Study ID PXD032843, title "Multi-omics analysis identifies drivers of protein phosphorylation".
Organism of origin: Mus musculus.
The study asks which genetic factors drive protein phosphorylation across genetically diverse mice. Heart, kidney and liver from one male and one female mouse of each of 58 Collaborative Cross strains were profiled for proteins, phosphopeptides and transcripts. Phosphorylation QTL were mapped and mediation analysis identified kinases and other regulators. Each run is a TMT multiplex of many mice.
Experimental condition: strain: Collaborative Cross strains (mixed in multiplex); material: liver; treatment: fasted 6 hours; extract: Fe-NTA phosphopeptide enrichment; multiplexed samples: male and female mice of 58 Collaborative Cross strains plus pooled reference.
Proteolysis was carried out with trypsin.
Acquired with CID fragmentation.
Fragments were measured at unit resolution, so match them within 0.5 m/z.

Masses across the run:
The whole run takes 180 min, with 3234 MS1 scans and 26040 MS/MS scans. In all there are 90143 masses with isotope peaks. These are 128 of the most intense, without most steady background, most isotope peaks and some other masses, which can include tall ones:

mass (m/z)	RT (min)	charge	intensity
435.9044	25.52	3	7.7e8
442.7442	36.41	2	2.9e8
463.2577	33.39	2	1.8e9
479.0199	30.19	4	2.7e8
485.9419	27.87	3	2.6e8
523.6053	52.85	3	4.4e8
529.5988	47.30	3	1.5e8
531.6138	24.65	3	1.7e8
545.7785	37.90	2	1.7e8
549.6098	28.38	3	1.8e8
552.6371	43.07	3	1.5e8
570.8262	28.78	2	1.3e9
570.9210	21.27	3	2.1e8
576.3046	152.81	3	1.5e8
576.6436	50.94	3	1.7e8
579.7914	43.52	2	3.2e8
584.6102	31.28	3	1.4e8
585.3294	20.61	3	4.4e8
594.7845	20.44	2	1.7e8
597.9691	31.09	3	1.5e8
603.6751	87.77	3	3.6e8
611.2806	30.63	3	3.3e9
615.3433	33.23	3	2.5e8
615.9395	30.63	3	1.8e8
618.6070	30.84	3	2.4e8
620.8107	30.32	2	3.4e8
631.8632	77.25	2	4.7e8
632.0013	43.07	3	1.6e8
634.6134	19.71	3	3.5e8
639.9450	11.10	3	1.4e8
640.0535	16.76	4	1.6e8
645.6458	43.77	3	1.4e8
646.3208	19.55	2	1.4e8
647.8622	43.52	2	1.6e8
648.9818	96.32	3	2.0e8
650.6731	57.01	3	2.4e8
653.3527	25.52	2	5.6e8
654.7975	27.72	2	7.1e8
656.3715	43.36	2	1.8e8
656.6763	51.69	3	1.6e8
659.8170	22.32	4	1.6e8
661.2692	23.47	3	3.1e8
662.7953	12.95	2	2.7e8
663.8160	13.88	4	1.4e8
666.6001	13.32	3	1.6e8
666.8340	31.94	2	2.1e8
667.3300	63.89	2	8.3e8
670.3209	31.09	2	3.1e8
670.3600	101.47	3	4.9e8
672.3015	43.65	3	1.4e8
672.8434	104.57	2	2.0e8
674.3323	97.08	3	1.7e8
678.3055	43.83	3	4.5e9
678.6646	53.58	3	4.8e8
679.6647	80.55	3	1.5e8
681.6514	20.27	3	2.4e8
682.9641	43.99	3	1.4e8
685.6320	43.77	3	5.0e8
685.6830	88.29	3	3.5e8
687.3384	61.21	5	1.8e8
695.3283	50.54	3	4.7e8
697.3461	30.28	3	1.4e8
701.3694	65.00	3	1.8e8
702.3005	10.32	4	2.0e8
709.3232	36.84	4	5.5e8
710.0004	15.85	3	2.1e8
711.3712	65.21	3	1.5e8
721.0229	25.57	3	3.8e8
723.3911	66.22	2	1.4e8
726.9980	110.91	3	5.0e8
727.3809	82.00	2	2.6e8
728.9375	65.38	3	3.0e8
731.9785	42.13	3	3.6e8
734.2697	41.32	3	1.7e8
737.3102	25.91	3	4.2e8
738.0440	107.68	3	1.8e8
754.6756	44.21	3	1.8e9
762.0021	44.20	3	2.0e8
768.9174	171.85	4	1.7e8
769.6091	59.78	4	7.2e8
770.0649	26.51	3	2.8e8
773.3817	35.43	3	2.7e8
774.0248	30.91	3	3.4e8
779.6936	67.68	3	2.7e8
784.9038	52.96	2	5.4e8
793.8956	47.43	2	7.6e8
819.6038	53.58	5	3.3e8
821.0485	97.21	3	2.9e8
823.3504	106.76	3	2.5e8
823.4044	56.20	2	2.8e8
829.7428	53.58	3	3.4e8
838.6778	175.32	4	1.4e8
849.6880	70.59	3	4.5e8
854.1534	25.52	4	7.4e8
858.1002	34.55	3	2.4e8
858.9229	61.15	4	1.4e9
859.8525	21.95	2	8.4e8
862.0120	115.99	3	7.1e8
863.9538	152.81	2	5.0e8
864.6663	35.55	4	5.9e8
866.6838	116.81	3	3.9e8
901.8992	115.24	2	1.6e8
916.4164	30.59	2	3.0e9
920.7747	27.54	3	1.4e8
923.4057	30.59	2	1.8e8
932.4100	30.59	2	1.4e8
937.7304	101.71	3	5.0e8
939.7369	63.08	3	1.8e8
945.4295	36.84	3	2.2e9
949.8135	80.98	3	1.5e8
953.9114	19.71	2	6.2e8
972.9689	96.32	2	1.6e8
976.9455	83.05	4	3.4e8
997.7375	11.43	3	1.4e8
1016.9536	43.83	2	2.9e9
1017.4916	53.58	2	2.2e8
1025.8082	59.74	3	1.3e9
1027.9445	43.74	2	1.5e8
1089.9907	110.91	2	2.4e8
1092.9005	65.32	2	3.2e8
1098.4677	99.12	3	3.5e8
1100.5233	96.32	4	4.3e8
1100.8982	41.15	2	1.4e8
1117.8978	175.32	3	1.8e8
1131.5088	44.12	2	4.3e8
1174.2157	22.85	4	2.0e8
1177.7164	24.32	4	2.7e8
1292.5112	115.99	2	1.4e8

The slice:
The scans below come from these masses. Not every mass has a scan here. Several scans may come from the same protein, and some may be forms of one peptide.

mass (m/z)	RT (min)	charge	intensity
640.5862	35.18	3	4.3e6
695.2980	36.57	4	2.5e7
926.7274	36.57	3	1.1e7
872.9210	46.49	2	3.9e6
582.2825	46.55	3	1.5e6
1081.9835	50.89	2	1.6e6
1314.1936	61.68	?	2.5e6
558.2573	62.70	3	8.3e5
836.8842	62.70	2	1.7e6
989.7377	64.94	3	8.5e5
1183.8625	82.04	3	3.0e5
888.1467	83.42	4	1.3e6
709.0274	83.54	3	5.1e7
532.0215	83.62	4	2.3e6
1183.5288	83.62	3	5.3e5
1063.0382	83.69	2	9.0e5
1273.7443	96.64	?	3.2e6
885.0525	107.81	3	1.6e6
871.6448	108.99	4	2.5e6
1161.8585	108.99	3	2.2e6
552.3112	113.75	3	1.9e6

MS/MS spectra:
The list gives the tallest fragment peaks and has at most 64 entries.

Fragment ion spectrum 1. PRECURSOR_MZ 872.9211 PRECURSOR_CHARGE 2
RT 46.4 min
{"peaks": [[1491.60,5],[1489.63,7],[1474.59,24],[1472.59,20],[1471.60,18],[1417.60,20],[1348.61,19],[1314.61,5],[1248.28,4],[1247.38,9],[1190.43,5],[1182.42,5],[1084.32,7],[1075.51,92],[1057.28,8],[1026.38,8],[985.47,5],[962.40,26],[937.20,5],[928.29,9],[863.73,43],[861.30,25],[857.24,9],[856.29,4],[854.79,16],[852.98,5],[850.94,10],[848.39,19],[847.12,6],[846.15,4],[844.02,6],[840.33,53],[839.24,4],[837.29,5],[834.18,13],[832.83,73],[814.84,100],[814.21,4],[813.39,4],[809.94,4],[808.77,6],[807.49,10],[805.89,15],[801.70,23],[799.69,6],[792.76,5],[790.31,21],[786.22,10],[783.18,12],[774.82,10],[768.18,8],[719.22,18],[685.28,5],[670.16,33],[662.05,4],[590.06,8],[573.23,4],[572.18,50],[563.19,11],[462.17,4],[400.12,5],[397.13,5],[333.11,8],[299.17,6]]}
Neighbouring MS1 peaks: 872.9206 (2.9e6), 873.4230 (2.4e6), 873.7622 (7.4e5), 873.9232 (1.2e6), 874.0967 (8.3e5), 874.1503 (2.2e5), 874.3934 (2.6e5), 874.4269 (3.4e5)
Peak labels: y3 +ASR (333.11) | y4 +E (462.17) | y5 +T (563.19) | y7 +GV (719.22) | y8 +A (790.31) | y9 +A (861.30) | y10 +T (962.40) | y11 +I (1075.51) | y12 +D (1190.43) | y14 +TG (1348.61) | b1 +[+229.1629]-S[+79.9663] (397.13) | b4 +TGD (670.16) | b5 +I (783.18) | b8 +TAA (1026.38) | b10 +GV (1182.42) | b2-H3PO4 (400.12) | b4-H3PO4 (572.18) | b5-H3PO4 (685.28) | b6-H3PO4 (786.22) | b7-H3PO4 (857.24) | b7-H2O (937.20) | b8-H3PO4 (928.29) | b9-H3PO4 (985.47) | b12-H3PO4 (1314.61) | b14-H3PO4 (1472.59) | a6 (856.29) | p-H2O 2+ (863.73) | b4-H3PO4 13C (573.23)
Top hit: [+229.1629]-S[+79.9663]TGDITAAGVTEASR - 98%
Protein: Tight junction protein 2 (Tjp2, Q9Z0U1)

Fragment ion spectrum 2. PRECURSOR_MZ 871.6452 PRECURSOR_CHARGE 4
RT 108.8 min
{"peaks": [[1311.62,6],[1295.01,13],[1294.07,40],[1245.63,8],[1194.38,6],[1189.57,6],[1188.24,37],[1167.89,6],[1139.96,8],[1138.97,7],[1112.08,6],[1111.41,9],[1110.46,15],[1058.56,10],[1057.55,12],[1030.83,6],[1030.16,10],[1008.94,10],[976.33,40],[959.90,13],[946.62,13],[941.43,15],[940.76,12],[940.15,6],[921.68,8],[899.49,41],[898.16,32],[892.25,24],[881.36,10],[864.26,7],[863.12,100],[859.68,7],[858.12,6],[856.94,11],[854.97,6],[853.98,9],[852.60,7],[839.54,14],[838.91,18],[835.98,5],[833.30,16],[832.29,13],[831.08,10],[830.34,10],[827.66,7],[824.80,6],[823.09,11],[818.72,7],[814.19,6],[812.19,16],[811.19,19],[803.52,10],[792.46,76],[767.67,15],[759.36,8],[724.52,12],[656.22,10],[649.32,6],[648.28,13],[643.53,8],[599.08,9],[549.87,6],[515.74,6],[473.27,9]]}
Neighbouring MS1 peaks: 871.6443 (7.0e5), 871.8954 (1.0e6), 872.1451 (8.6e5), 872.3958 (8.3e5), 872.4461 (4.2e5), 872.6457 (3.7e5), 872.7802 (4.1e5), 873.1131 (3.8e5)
Peak labels: y2 +PK[+229.1629] (473.27) | y7 2+ (549.87) | y11 2+ (832.29) | y13 2+ +SE (940.76) | y14 2+ +A (976.33) | y15 2+ +Y (1057.55) | y19 3+ (863.12) | b4 (648.28) | b5 +Y (811.19) | b6 +S (898.16) | b8 +PD (1110.46) | y6-H3PO4 (899.49) | b9-H2O (1189.57) | b4 13C (649.32) | b8 13C (1111.41)
Top hit: [+229.1629]-YSPAYSPDPYYASESEYWTYHGS[+79.9663]PK[+229.1629] - 65%; or [+229.1629]-YSPAYSPDPYYASESEYWTY[+79.9663]HGSPK[+229.1629] - 25%
Protein: Actin-binding LIM protein 3 (Ablim3, Q69ZX8)

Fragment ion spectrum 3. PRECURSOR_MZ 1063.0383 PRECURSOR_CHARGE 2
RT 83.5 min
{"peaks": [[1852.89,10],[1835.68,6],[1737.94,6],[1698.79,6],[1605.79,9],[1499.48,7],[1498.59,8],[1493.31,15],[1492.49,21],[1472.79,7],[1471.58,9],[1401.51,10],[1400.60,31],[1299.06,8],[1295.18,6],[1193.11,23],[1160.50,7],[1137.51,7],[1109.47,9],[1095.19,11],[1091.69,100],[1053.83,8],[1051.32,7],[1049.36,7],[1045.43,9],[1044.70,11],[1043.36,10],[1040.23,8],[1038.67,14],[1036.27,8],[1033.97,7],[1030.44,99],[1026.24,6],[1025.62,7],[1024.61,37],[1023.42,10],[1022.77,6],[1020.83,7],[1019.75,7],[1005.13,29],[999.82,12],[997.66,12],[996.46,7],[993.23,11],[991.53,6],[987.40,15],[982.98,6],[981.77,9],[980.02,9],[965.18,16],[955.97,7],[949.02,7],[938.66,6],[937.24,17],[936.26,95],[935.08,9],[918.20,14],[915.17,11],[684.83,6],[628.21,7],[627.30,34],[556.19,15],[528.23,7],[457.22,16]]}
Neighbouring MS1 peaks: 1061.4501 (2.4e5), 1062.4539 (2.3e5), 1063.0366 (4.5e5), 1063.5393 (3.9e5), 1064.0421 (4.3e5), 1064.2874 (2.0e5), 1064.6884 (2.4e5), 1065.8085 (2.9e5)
Peak labels: y8 (936.26) | y10 +GS[+79.9663] (1160.50) | y12 +LQ (1401.51) | y13 +P (1498.59) | b2 +[+229.1629]-VQ (457.22) | b3 +V (556.19) | b4 +A (627.30) | b15 (1835.68) | y13-H3PO4 (1400.60) | y14-H3PO4 (1471.58) | y16-H3PO4 (1698.79) | b9-H3PO4 (1091.69) | b15-H3PO4 (1737.94) | b16-H3PO4 (1852.89) | a3 (528.23) | p-H2O 2+ (1053.83) | b4 13C (628.21) | y8 13C (937.24) | y13 13C (1499.48)
Top hit: [+229.1629]-VQVAPLQGS[+79.9663]PPLSHDDR - 90%; or [+229.1629]-VQVAPLQGSPPLS[+79.9663]HDDR - 10%
Protein: Tight junction protein 2 (Tjp2, Q9Z0U1)

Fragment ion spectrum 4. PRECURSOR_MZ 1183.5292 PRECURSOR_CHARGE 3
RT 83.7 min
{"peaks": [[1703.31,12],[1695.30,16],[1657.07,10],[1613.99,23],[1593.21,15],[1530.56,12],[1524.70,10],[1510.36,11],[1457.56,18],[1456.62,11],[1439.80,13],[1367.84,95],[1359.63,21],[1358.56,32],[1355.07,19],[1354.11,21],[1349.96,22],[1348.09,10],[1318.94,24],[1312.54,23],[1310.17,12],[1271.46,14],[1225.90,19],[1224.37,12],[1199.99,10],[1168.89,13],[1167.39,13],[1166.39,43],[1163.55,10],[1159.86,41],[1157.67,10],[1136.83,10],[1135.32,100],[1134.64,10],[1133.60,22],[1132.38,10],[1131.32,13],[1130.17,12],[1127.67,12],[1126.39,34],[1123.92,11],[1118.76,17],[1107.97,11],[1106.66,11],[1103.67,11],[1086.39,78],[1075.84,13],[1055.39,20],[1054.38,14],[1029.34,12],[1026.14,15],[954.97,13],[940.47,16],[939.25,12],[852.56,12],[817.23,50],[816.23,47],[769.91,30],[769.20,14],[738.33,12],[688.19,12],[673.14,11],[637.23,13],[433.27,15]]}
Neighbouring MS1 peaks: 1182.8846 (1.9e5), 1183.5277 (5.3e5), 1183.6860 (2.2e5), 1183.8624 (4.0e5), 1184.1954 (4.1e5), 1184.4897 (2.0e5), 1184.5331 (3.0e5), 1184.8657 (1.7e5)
Peak labels: y2 +GK[+229.1629] (433.27) | y4 +GF (637.23) | y5 +T (738.33) | y6 +N (852.56) | y8 +DS (1054.38) | y18 2+ (1075.84) | y22 2+ (1318.94) | b4 (688.19) | b5 +Q (816.23) | b16 2+ (1055.39) | b24 2+ (1456.62) | b17-H2O 2+ (1103.67)
Top hit: [+229.1629]-DLETQPNNEEENSDS[+79.9663]PDTGLDSNTGFGK[+229.1629] - 65%; or [+229.1629]-DLETQPNNEEENS[+79.9663]DSPDTGLDSNTGFGK[+229.1629] - 20%
Protein: RNA-binding region-containing protein 3 (Rnpc3, Q3UZ01)

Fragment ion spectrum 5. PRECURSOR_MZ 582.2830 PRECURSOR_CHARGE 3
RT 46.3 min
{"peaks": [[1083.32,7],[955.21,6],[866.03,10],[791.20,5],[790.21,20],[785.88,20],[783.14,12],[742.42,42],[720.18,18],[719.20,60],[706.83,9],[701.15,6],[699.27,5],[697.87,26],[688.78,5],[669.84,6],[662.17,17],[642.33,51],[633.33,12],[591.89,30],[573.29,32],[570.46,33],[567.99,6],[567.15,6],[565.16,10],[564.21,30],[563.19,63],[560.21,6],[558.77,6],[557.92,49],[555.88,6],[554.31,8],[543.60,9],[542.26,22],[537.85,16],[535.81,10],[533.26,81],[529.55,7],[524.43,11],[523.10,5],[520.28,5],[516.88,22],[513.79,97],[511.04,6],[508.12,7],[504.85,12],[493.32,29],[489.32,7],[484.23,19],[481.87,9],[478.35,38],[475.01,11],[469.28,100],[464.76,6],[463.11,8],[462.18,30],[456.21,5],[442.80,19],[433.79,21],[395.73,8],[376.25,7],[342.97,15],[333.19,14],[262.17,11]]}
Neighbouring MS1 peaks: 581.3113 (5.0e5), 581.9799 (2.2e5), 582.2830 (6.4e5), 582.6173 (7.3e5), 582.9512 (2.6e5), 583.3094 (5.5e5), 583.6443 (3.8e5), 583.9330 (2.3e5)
The same neutral mass as scan 1, at another charge and at about the same time. Shared peaks include scan 1's b5, y3, y4, y5, y7 and y8.
Peak labels: y3 +ASR (333.19) | y4 +E (462.18) | y5 +T (563.19) | y6 +V (662.17) | y7 +G (719.20) | y8 +A (790.21) | y8 2+ (395.73) | y10 2+ +TA (481.87) | b5 (783.14) | b7 +TA (955.21) | b7 2+ (478.35) | b8 2+ +A (513.79) | b9 +G (1083.32) | b9 2+ (542.26) | b10 2+ +V (591.89) | b11 2+ +T (642.33) | b12 2+ +E (706.83) | b13 2+ +A (742.42) | b14 2+ +S (785.88) | b7-H2O 2+ (469.28) | b8-H3PO4 2+ (464.76) | b9-H3PO4 2+ (493.32) | b9-H2O 2+ (533.26) | b11-H2O 2+ (633.33) | b12-H2O 2+ (697.87) | y4 13C (463.11) | y5 13C (564.21) | y7 13C (720.18) | y8 13C (791.20)
Top hit: [+229.1629]-S[+79.9663]TGDITAAGVTEASR - 60%; or [+229.1629]-ST[+79.9663]GDITAAGVTEASR - 35%
Protein: Tight junction protein 2 (Tjp2, Q9Z0U1)

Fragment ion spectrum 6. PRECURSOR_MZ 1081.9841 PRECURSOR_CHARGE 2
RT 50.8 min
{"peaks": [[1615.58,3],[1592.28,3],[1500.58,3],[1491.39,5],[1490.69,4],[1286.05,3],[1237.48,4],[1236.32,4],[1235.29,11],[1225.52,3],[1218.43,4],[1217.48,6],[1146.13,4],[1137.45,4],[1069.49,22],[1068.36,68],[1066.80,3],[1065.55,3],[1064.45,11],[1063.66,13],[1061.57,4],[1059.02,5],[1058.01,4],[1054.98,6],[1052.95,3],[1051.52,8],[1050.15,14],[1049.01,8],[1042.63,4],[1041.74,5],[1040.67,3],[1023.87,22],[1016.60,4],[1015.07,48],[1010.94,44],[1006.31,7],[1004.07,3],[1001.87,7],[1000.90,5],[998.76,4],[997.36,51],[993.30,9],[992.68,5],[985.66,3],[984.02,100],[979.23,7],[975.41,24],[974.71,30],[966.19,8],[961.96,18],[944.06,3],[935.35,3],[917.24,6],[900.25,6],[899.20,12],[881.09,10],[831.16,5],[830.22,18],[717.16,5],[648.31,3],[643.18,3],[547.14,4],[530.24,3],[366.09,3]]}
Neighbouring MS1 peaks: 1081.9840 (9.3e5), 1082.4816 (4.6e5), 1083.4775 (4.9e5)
Peak labels: y5 (530.24) | y6 +I (643.18) | y12 (1235.29) | b3 +[+229.1629]-TSE (547.14) | b4 +T (648.31) | b7 +S[+79.9663]IS (1015.07) | y11-H3PO4 (1050.15) | y12-H3PO4 (1137.45) | y12-H2O (1217.48) | b5-H3PO4 (717.16) | b6-H3PO4 (830.22) | b7-H3PO4 (917.24) | b7-H2O (997.36) | b13-H2O (1615.58) | b6-H3PO4 13C (831.16) | y12 13C (1236.32)
Top hit: [+229.1629]-TSETS[+79.9663]ISPPGSS[+79.9663]IGSPNR - 40%; or [+229.1629]-TSETS[+79.9663]IS[+79.9663]PPGSSIGSPNR - 25%; or [+229.1629]-TSETS[+79.9663]ISPPGS[+79.9663]SIGSPNR - 15%; or [+229.1629]-TSETS[+79.9663]ISPPGSSIGS[+79.9663]PNR - 10%
Protein: Actin-binding LIM protein 3 (Ablim3, Q69ZX8)

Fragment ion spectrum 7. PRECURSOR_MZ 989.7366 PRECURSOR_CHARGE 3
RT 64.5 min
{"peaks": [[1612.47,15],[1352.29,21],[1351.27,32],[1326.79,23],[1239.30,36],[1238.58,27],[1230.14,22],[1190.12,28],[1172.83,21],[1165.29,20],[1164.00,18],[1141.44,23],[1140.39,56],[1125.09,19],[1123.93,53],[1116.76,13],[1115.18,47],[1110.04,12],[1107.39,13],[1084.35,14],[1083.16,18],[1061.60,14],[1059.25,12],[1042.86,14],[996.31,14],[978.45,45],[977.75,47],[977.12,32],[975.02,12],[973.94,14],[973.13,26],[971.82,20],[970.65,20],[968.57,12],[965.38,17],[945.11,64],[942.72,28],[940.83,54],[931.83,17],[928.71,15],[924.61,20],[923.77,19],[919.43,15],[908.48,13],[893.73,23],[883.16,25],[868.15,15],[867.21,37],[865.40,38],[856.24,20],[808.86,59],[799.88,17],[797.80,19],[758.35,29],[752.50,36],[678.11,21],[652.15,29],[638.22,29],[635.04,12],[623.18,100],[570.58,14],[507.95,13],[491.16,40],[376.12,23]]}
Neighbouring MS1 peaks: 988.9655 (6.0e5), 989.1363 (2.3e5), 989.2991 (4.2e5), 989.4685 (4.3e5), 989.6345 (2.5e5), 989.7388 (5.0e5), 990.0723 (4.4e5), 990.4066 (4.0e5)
Peak labels: y1 +K[+229.1629] (376.12) | y2 +D (491.16) | y3 +F (638.22) | y4 +N (752.50) | y5 +D (867.21) | y6 +E (996.31) | y7 +S (1083.16) | y8 +G (1140.39) | y11 2+ +C[+57.0215]SQ (758.35) | y12 2+ +T (808.86) | y16 2+ (1042.86) | y18 2+ +PY (1172.83) | b2 +[+229.1629]-DY (507.95) | b3 +D (623.18) | b5 +PY (883.16) | b9 (1351.27) | b11 +TC[+57.0215] (1612.47) | b14 2+ +SQG (942.72) | b19 2+ (1239.30) | y12-H2O 2+ (799.88) | y18-H2O 2+ (1164.00) | b11-H2O 2+ (797.80) | b13-H3PO4 2+ (865.40) | b14-H3PO4 2+ (893.73) | b15-H2O 2+ (977.12) | b17-H3PO4 2+ (1059.25) | b18-H3PO4 2+ (1116.76) | b19-H3PO4 2+ (1190.12) | y10 2+ or b10-H3PO4 2+ (678.11) | y18-H3PO4 2+ or y17 2+ (1123.93) | b7 or b18 2+ (1165.29) | y5 13C (868.15) | y7 13C (1084.35) | y8 13C (1141.44) | b9 13C (1352.29)
Top hit: [+229.1629]-DYDPYS[+79.9663]DGETC[+57.0215]SQGSEDNFDK[+229.1629] - 60%; or [+229.1629]-DYDPYSDGET[+79.9663]C[+57.0215]SQGSEDNFDK[+229.1629] - 25%; or [+229.1629]-DYDPYSDGETC[+57.0215]S[+79.9663]QGSEDNFDK[+229.1629] - 10%
Protein: Zinc finger CCCH domain-containing protein 8 (Zc3h8, Q9JJ48)

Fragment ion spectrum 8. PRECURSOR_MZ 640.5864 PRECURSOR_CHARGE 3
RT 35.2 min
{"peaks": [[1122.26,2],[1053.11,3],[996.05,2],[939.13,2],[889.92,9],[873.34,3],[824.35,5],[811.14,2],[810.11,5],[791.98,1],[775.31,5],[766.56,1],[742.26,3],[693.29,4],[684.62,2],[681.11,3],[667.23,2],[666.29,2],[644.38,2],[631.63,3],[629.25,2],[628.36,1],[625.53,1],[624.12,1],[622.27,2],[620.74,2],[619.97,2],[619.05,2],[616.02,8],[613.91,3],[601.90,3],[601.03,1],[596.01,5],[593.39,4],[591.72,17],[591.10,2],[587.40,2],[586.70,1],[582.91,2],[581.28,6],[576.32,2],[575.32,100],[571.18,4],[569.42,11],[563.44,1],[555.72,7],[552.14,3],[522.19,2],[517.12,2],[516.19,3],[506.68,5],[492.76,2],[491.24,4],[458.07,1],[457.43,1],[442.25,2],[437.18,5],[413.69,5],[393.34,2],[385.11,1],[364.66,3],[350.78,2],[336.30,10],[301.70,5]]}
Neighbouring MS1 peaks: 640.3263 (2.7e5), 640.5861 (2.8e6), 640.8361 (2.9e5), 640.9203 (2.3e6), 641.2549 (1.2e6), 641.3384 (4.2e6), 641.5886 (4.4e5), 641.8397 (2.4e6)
Peak labels: y3 +FDR (437.18) | y4 +D (552.14) | y5 +E (681.11) | y6 +E (810.11) | y7 +E (939.13) | b3 2+ +[+229.1629]-RFS[+79.9663] (350.78) | b6 2+ +S[+79.9663]GG (491.24) | b7 2+ +E (555.72) | b10 2+ +EED (742.26) | b12 2+ +FD (873.34) | b2-NH3 (516.19) | b3-H3PO4 2+ (301.70) | b5-H3PO4 2+ (413.69) | b7-H3PO4 2+ (506.68) | b8-H3PO4 2+ (571.18) | b10-H3PO4 2+ (693.29) | b12-H3PO4 2+ (824.35) | y6 13C (811.14)
Top hit: [+229.1629]-RFS[+79.9663]S[+79.9663]GGEEEDFDR - 99%
Protein: Actin-binding LIM protein 3 (Ablim3, Q69ZX8)

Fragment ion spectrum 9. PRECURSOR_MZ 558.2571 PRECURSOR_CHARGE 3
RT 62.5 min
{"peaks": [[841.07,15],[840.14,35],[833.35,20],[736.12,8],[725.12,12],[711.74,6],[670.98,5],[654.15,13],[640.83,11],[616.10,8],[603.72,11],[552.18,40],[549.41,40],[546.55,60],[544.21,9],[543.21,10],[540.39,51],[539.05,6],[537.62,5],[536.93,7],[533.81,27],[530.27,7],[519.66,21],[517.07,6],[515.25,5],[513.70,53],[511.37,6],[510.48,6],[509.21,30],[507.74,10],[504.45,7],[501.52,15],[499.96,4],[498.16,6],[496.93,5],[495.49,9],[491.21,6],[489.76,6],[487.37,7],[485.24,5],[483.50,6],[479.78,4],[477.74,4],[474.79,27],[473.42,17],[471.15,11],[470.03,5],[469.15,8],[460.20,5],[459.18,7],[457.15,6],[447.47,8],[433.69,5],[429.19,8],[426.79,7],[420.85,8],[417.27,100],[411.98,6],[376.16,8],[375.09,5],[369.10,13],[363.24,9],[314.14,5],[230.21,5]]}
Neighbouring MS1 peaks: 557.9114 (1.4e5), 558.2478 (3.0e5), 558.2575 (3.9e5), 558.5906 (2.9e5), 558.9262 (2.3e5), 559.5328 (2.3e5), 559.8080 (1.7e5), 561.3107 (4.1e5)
Peak labels: y3 +PPR (369.10) | y5 +WT[+79.9663] (736.12) | y6 +P (833.35) | y6 2+ (417.27) | y7 2+ +D (474.79) | b3 +[+229.1629]-SSS (491.21) | b4 +Y (654.15) | b5 +A (725.12) | b5 2+ (363.24) | b6 +D (840.14) | b9-H3PO4 2+ (603.72) | a2 (376.16) | p-H2O 3+ (552.18) | b6 13C (841.07)
Top hit: [+229.1629]-SSSYADPWT[+79.9663]PPR - 98%
Protein: Actin-binding LIM protein 3 (Ablim3, Q69ZX8)

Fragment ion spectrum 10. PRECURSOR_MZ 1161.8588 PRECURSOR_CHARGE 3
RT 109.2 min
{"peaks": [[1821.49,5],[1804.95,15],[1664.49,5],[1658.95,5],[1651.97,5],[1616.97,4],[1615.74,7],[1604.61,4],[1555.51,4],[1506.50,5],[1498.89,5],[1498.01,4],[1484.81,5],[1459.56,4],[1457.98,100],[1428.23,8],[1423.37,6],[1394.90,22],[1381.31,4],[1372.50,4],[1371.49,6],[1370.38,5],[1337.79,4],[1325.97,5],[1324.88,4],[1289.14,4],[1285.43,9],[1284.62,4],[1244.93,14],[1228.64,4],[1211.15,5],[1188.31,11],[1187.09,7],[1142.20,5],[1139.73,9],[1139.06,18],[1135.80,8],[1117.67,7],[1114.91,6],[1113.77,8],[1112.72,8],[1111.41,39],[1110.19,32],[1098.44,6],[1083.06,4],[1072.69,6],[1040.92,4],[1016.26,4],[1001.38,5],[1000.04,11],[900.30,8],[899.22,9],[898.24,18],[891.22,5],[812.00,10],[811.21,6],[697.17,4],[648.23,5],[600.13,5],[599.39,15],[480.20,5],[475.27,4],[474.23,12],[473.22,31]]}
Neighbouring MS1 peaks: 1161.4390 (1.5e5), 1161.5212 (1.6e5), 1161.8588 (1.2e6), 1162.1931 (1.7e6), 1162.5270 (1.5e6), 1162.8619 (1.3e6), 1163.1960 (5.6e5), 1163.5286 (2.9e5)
Peak labels: y2 +PK[+229.1629] (473.22) | y4 +GS[+79.9663] (697.17) | y7 +TYH (1098.44) | y16 2+ (1139.06) | y18 2+ +DP (1244.93) | b2 +[+229.1629]-YS (480.20) | b4 +PA (648.23) | b5 +Y (811.21) | b6 +S (898.24) | b8 +PD (1110.19) | b10 +PY (1370.38) | b12 +YA (1604.61) | y4-H3PO4 (599.39) | y13-H3PO4 2+ (891.22) | y2 13C (474.23) | b6 13C (899.22)
Top hit: [+229.1629]-YSPAYSPDPYYASESEYWTYHGS[+79.9663]PK[+229.1629] - 98%
Protein: Actin-binding LIM protein 3 (Ablim3, Q69ZX8)

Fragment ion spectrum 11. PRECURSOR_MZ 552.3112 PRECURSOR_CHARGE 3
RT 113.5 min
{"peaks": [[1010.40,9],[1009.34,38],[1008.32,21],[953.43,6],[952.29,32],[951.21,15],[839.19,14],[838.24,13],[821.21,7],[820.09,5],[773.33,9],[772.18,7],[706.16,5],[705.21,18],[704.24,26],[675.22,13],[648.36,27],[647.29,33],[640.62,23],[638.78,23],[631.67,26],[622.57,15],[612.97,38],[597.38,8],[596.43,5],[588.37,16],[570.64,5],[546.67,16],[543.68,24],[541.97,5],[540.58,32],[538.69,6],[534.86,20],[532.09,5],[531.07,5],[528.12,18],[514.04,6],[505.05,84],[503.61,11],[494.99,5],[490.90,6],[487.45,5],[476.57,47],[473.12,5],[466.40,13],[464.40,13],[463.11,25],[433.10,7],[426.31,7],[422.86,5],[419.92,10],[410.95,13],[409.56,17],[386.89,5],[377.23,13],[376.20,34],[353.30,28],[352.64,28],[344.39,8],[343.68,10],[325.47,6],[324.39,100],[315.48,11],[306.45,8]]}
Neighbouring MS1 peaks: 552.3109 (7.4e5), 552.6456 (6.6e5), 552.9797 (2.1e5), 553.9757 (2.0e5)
Peak labels: y1 +K[+229.1629] (376.20) | y2 +S (463.11) | y4 +PS (647.29) | y4 2+ (324.39) | y5 +G (704.24) | y5 2+ (352.64) | y6 2+ +L (409.56) | b5 (838.24) | b5 2+ (419.92) | b6 +L (951.21) | b6 2+ (476.57) | b7 +G (1008.32) | b7 2+ (505.05) | b10 2+ +PSS (640.62)
Top hit: [+229.1629]-S[+79.9663]LQSLLGPSSK[+229.1629] - 65%; or [+229.1629]-SLQS[+79.9663]LLGPSSK[+229.1629] - 35%
Protein: Coronin-7 (Coro7, Q9D2V7)

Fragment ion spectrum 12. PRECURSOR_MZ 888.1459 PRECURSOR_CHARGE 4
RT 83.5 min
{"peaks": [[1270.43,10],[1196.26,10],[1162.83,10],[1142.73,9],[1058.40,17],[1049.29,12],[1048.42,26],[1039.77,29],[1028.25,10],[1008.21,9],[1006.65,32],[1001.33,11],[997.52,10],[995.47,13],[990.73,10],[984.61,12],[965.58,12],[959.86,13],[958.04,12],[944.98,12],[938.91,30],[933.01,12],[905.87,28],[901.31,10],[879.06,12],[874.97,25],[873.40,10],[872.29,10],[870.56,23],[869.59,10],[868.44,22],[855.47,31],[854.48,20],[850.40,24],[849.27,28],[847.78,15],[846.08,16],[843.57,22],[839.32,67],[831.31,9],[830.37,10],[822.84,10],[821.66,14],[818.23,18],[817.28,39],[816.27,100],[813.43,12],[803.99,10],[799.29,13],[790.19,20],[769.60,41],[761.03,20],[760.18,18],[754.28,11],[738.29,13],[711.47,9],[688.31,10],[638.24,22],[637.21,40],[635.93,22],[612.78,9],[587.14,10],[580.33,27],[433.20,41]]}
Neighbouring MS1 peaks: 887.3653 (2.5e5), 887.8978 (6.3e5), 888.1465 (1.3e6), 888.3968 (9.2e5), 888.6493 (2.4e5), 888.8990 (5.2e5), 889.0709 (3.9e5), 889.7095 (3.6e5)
Peak labels: y2 +GK[+229.1629] (433.20) | y3 +F (580.33) | y4 +G (637.21) | y5 +T (738.29) | y13 2+ (769.60) | b3 +[+229.1629]-DLE (587.14) | b4 +T (688.31) | b5 +Q (816.27) | b9 (1270.43) | b15 2+ (1006.65) | b18 2+ +PDT (1162.83) | y14-H3PO4 2+ (803.99) | b5-NH3 (799.29) | b19-H3PO4 2+ (1142.73) | b5 13C (817.28)
Top hit: [+229.1629]-DLETQPNNEEENSDS[+79.9663]PDTGLDSNTGFGK[+229.1629] picked at isotope +1 - 60%; or [+229.1629]-DLETQPNNEEENS[+79.9663]DSPDTGLDSNTGFGK[+229.1629] picked at isotope +1 - 20%
Protein: RNA-binding region-containing protein 3 (Rnpc3, Q3UZ01), if the peptide is right

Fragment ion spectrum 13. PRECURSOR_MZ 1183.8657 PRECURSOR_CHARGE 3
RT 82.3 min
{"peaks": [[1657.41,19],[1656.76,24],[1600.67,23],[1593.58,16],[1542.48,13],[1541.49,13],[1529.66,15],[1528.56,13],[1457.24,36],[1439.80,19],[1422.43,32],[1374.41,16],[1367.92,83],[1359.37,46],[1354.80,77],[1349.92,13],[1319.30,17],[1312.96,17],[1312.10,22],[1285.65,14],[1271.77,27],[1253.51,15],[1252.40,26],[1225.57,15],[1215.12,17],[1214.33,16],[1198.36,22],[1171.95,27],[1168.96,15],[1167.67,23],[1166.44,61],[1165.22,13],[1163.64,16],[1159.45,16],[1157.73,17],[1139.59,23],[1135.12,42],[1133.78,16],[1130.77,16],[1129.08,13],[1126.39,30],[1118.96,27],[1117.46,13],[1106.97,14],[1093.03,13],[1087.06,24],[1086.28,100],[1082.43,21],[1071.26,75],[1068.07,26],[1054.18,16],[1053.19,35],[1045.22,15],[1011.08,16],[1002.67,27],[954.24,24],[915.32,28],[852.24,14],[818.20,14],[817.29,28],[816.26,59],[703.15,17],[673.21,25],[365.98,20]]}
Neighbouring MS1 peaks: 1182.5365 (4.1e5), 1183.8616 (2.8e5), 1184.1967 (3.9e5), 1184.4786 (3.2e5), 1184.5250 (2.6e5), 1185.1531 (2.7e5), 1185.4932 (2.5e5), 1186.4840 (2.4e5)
Peak labels: no ion series assigned
Top hit: unidentified

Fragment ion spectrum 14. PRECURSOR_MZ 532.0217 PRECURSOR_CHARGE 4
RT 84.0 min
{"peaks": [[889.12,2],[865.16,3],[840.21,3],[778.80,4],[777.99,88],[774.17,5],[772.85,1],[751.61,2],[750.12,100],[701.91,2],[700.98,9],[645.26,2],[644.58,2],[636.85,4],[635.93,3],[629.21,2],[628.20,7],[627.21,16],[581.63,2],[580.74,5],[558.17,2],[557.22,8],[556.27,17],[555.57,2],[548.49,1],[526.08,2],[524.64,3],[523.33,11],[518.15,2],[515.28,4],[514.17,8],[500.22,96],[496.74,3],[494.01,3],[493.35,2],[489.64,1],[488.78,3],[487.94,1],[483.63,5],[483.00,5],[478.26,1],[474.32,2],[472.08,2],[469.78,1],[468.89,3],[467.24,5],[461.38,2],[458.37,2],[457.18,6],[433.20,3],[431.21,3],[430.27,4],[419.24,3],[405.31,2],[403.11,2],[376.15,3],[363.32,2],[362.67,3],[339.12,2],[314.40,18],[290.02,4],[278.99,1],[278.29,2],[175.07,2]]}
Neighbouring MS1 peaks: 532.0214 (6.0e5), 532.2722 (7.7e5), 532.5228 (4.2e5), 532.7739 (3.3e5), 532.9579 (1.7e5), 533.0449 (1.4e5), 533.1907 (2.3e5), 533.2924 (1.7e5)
The same neutral mass as scan 3, in a different charge state. The peaks in common include that scan's b2, b3 and b4.
Peak labels: y2 +DR (290.02) | y8 2+ (468.89) | y10 2+ +GS[+79.9663] (580.74) | y13 2+ +PLQ (750.12) | y13 3+ (500.22) | b2 +[+229.1629]-VQ (457.18) | b3 +V (556.27) | b4 +A (627.21) | b4 2+ (314.40) | y13-H3PO4 2+ or y12 2+ (700.98) | b2 13C (458.37) | b3 13C (557.22) | b4 13C (628.20)
Top hit: [+229.1629]-VQVAPLQGS[+79.9663]PPLSHDDR - 90%; or [+229.1629]-VQVAPLQGSPPLS[+79.9663]HDDR - 10%
Protein: Tight junction protein 2 (Tjp2, Q9Z0U1)

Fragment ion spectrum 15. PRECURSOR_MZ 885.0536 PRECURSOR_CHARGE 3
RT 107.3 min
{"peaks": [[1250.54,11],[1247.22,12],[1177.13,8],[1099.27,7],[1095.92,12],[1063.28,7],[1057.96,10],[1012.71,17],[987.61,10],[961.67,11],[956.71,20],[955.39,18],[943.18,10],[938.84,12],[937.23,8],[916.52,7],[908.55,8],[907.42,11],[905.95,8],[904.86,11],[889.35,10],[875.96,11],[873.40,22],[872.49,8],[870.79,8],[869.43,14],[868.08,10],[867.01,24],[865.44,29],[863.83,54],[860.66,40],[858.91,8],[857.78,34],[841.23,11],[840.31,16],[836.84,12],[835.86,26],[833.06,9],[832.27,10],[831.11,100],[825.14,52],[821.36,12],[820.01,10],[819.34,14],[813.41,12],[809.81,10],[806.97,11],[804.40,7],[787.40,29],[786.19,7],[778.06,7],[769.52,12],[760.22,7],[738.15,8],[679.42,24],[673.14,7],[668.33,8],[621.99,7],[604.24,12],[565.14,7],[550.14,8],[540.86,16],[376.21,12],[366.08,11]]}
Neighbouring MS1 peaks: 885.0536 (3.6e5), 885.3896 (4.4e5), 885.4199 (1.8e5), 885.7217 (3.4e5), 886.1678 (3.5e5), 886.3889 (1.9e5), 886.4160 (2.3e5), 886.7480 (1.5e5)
Peak labels: y4 (565.14) | y5 +N (679.42) | y12 2+ (738.15) | y13 2+ +H (806.97) | y15 2+ +LF (937.23) | y6-H2O (760.22) | b8-H3PO4 2+ (540.86) | b14-H3PO4 2+ (889.35) | b14 2+ or b15-H3PO4 2+ (938.84)
Top hit: [+229.1629]-T[+79.9663]PSADLFHYDSM[+15.9949]NAVNWGM[+15.9949]R - 55%; or [+229.1629]-TPS[+79.9663]ADLFHYDSM[+15.9949]NAVNWGM[+15.9949]R - 25%; or [+229.1629]-TPSADLFHYDS[+79.9663]M[+15.9949]NAVNWGM[+15.9949]R - 5%
Protein: Actin-binding LIM protein 3 (Ablim3, Q69ZX8)

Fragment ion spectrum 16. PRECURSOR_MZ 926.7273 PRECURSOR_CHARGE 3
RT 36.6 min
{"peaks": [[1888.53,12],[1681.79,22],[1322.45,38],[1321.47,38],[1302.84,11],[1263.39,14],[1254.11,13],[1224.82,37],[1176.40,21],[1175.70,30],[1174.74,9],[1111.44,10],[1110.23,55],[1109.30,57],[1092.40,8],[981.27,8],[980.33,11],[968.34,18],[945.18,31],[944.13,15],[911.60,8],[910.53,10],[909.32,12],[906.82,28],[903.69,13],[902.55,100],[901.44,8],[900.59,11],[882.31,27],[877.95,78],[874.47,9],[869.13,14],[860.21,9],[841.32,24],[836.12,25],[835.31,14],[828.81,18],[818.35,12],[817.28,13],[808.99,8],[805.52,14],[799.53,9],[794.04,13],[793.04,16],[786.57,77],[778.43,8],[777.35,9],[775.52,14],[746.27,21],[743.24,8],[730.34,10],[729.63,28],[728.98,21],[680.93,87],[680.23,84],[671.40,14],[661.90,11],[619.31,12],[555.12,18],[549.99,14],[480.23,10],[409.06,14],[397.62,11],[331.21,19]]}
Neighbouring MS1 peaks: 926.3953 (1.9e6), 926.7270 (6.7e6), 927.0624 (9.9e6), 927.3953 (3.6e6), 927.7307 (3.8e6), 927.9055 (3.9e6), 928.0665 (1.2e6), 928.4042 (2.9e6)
Peak labels: y2 +RR (331.21) | y10 2+ (619.31) | y12 2+ +YG (729.63) | y14 2+ +PD (835.31) | b2 +[+229.1629]-SY (480.23) | b4 +HE (746.27) | b5 +A (817.28) | b5 2+ (409.06) | b6 +Y (980.33) | b7 +E (1109.30) | b7 2+ (555.12) | b9 +PD (1321.47) | b10 2+ +Y (743.24) | b13 2+ +GGG (828.81) | b19 2+ (1224.82) | b20 2+ +R (1302.84) | y12-H3PO4 2+ (680.23) | b19-H3PO4 2+ (1175.70) | y13 2+ or y14-H3PO4 2+ (786.57) | b9 13C (1322.45)
Top hit: [+229.1629]-SYHEAYEPDYGGGYS[+79.9663]PSYDRR - 90%; or [+229.1629]-SYHEAYEPDYGGGYSPS[+79.9663]YDRR - 10%
Protein: Tight junction protein 2 (Tjp2, Q9Z0U1)

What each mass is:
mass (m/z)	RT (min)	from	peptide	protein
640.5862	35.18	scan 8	[+229.1629]-RFS[+79.9663]S[+79.9663]GGEEEDFDR	Ablim3
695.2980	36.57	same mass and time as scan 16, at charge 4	[+229.1629]-SYHEAYEPDYGGGYS[+79.9663]PSYDRR (site uncertain)	Tjp2
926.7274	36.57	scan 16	[+229.1629]-SYHEAYEPDYGGGYS[+79.9663]PSYDRR (site uncertain)	Tjp2
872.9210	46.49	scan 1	[+229.1629]-S[+79.9663]TGDITAAGVTEASR	Tjp2
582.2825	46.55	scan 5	[+229.1629]-S[+79.9663]TGDITAAGVTEASR (site uncertain)	Tjp2
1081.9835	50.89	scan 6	[+229.1629]-TSETS[+79.9663]ISPPGSS[+79.9663]IGSPNR (site uncertain)	Ablim3
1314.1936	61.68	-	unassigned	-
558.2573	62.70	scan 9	[+229.1629]-SSSYADPWT[+79.9663]PPR	Ablim3
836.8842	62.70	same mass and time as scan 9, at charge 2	[+229.1629]-SSSYADPWT[+79.9663]PPR	Ablim3
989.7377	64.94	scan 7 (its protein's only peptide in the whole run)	[+229.1629]-DYDPYS[+79.9663]DGETC[+57.0215]SQGSEDNFDK[+229.1629] (site uncertain)	Zc3h8 (rests on one peptide)
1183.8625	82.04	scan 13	unassigned	-
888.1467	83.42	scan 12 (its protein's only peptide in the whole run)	[+229.1629]-DLETQPNNEEENSDS[+79.9663]PDTGLDSNTGFGK[+229.1629] picked at isotope +1 (uncertain)	Rnpc3, if the peptide is right (rests on one peptide)
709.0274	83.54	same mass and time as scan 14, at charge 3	[+229.1629]-VQVAPLQGS[+79.9663]PPLSHDDR (site uncertain)	Tjp2
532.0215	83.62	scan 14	[+229.1629]-VQVAPLQGS[+79.9663]PPLSHDDR (site uncertain)	Tjp2
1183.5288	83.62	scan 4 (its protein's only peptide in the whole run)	[+229.1629]-DLETQPNNEEENSDS[+79.9663]PDTGLDSNTGFGK[+229.1629] (site uncertain)	Rnpc3 (rests on one peptide)
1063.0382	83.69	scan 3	[+229.1629]-VQVAPLQGS[+79.9663]PPLSHDDR (site uncertain)	Tjp2
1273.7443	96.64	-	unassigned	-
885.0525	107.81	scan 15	[+229.1629]-T[+79.9663]PSADLFHYDSM[+15.9949]NAVNWGM[+15.9949]R (site uncertain)	Ablim3
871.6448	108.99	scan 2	[+229.1629]-YSPAYSPDPYYASESEYWTYHGS[+79.9663]PK[+229.1629] (site uncertain)	Ablim3
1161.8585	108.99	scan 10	[+229.1629]-YSPAYSPDPYYASESEYWTYHGS[+79.9663]PK[+229.1629]	Ablim3
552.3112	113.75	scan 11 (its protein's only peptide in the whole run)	[+229.1629]-S[+79.9663]LQSLLGPSSK[+229.1629] (site uncertain)	Coro7 (rests on one peptide)

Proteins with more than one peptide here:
- Scans 1, 3, 5, 14 and 16: 3 peptides of Tight junction protein 2 (Tjp2, Q9Z0U1). These scans cover residues 99-115, 225-245 and 441-455 of its 1167 residues.
- Scans 2, 6, 8, 9, 10 and 15: 5 peptides of Actin-binding LIM protein 3 (Ablim3, Q69ZX8). These scans cover residues 276-293, 470-494, 500-512, 534-545 and 596-615 of its 682 residues.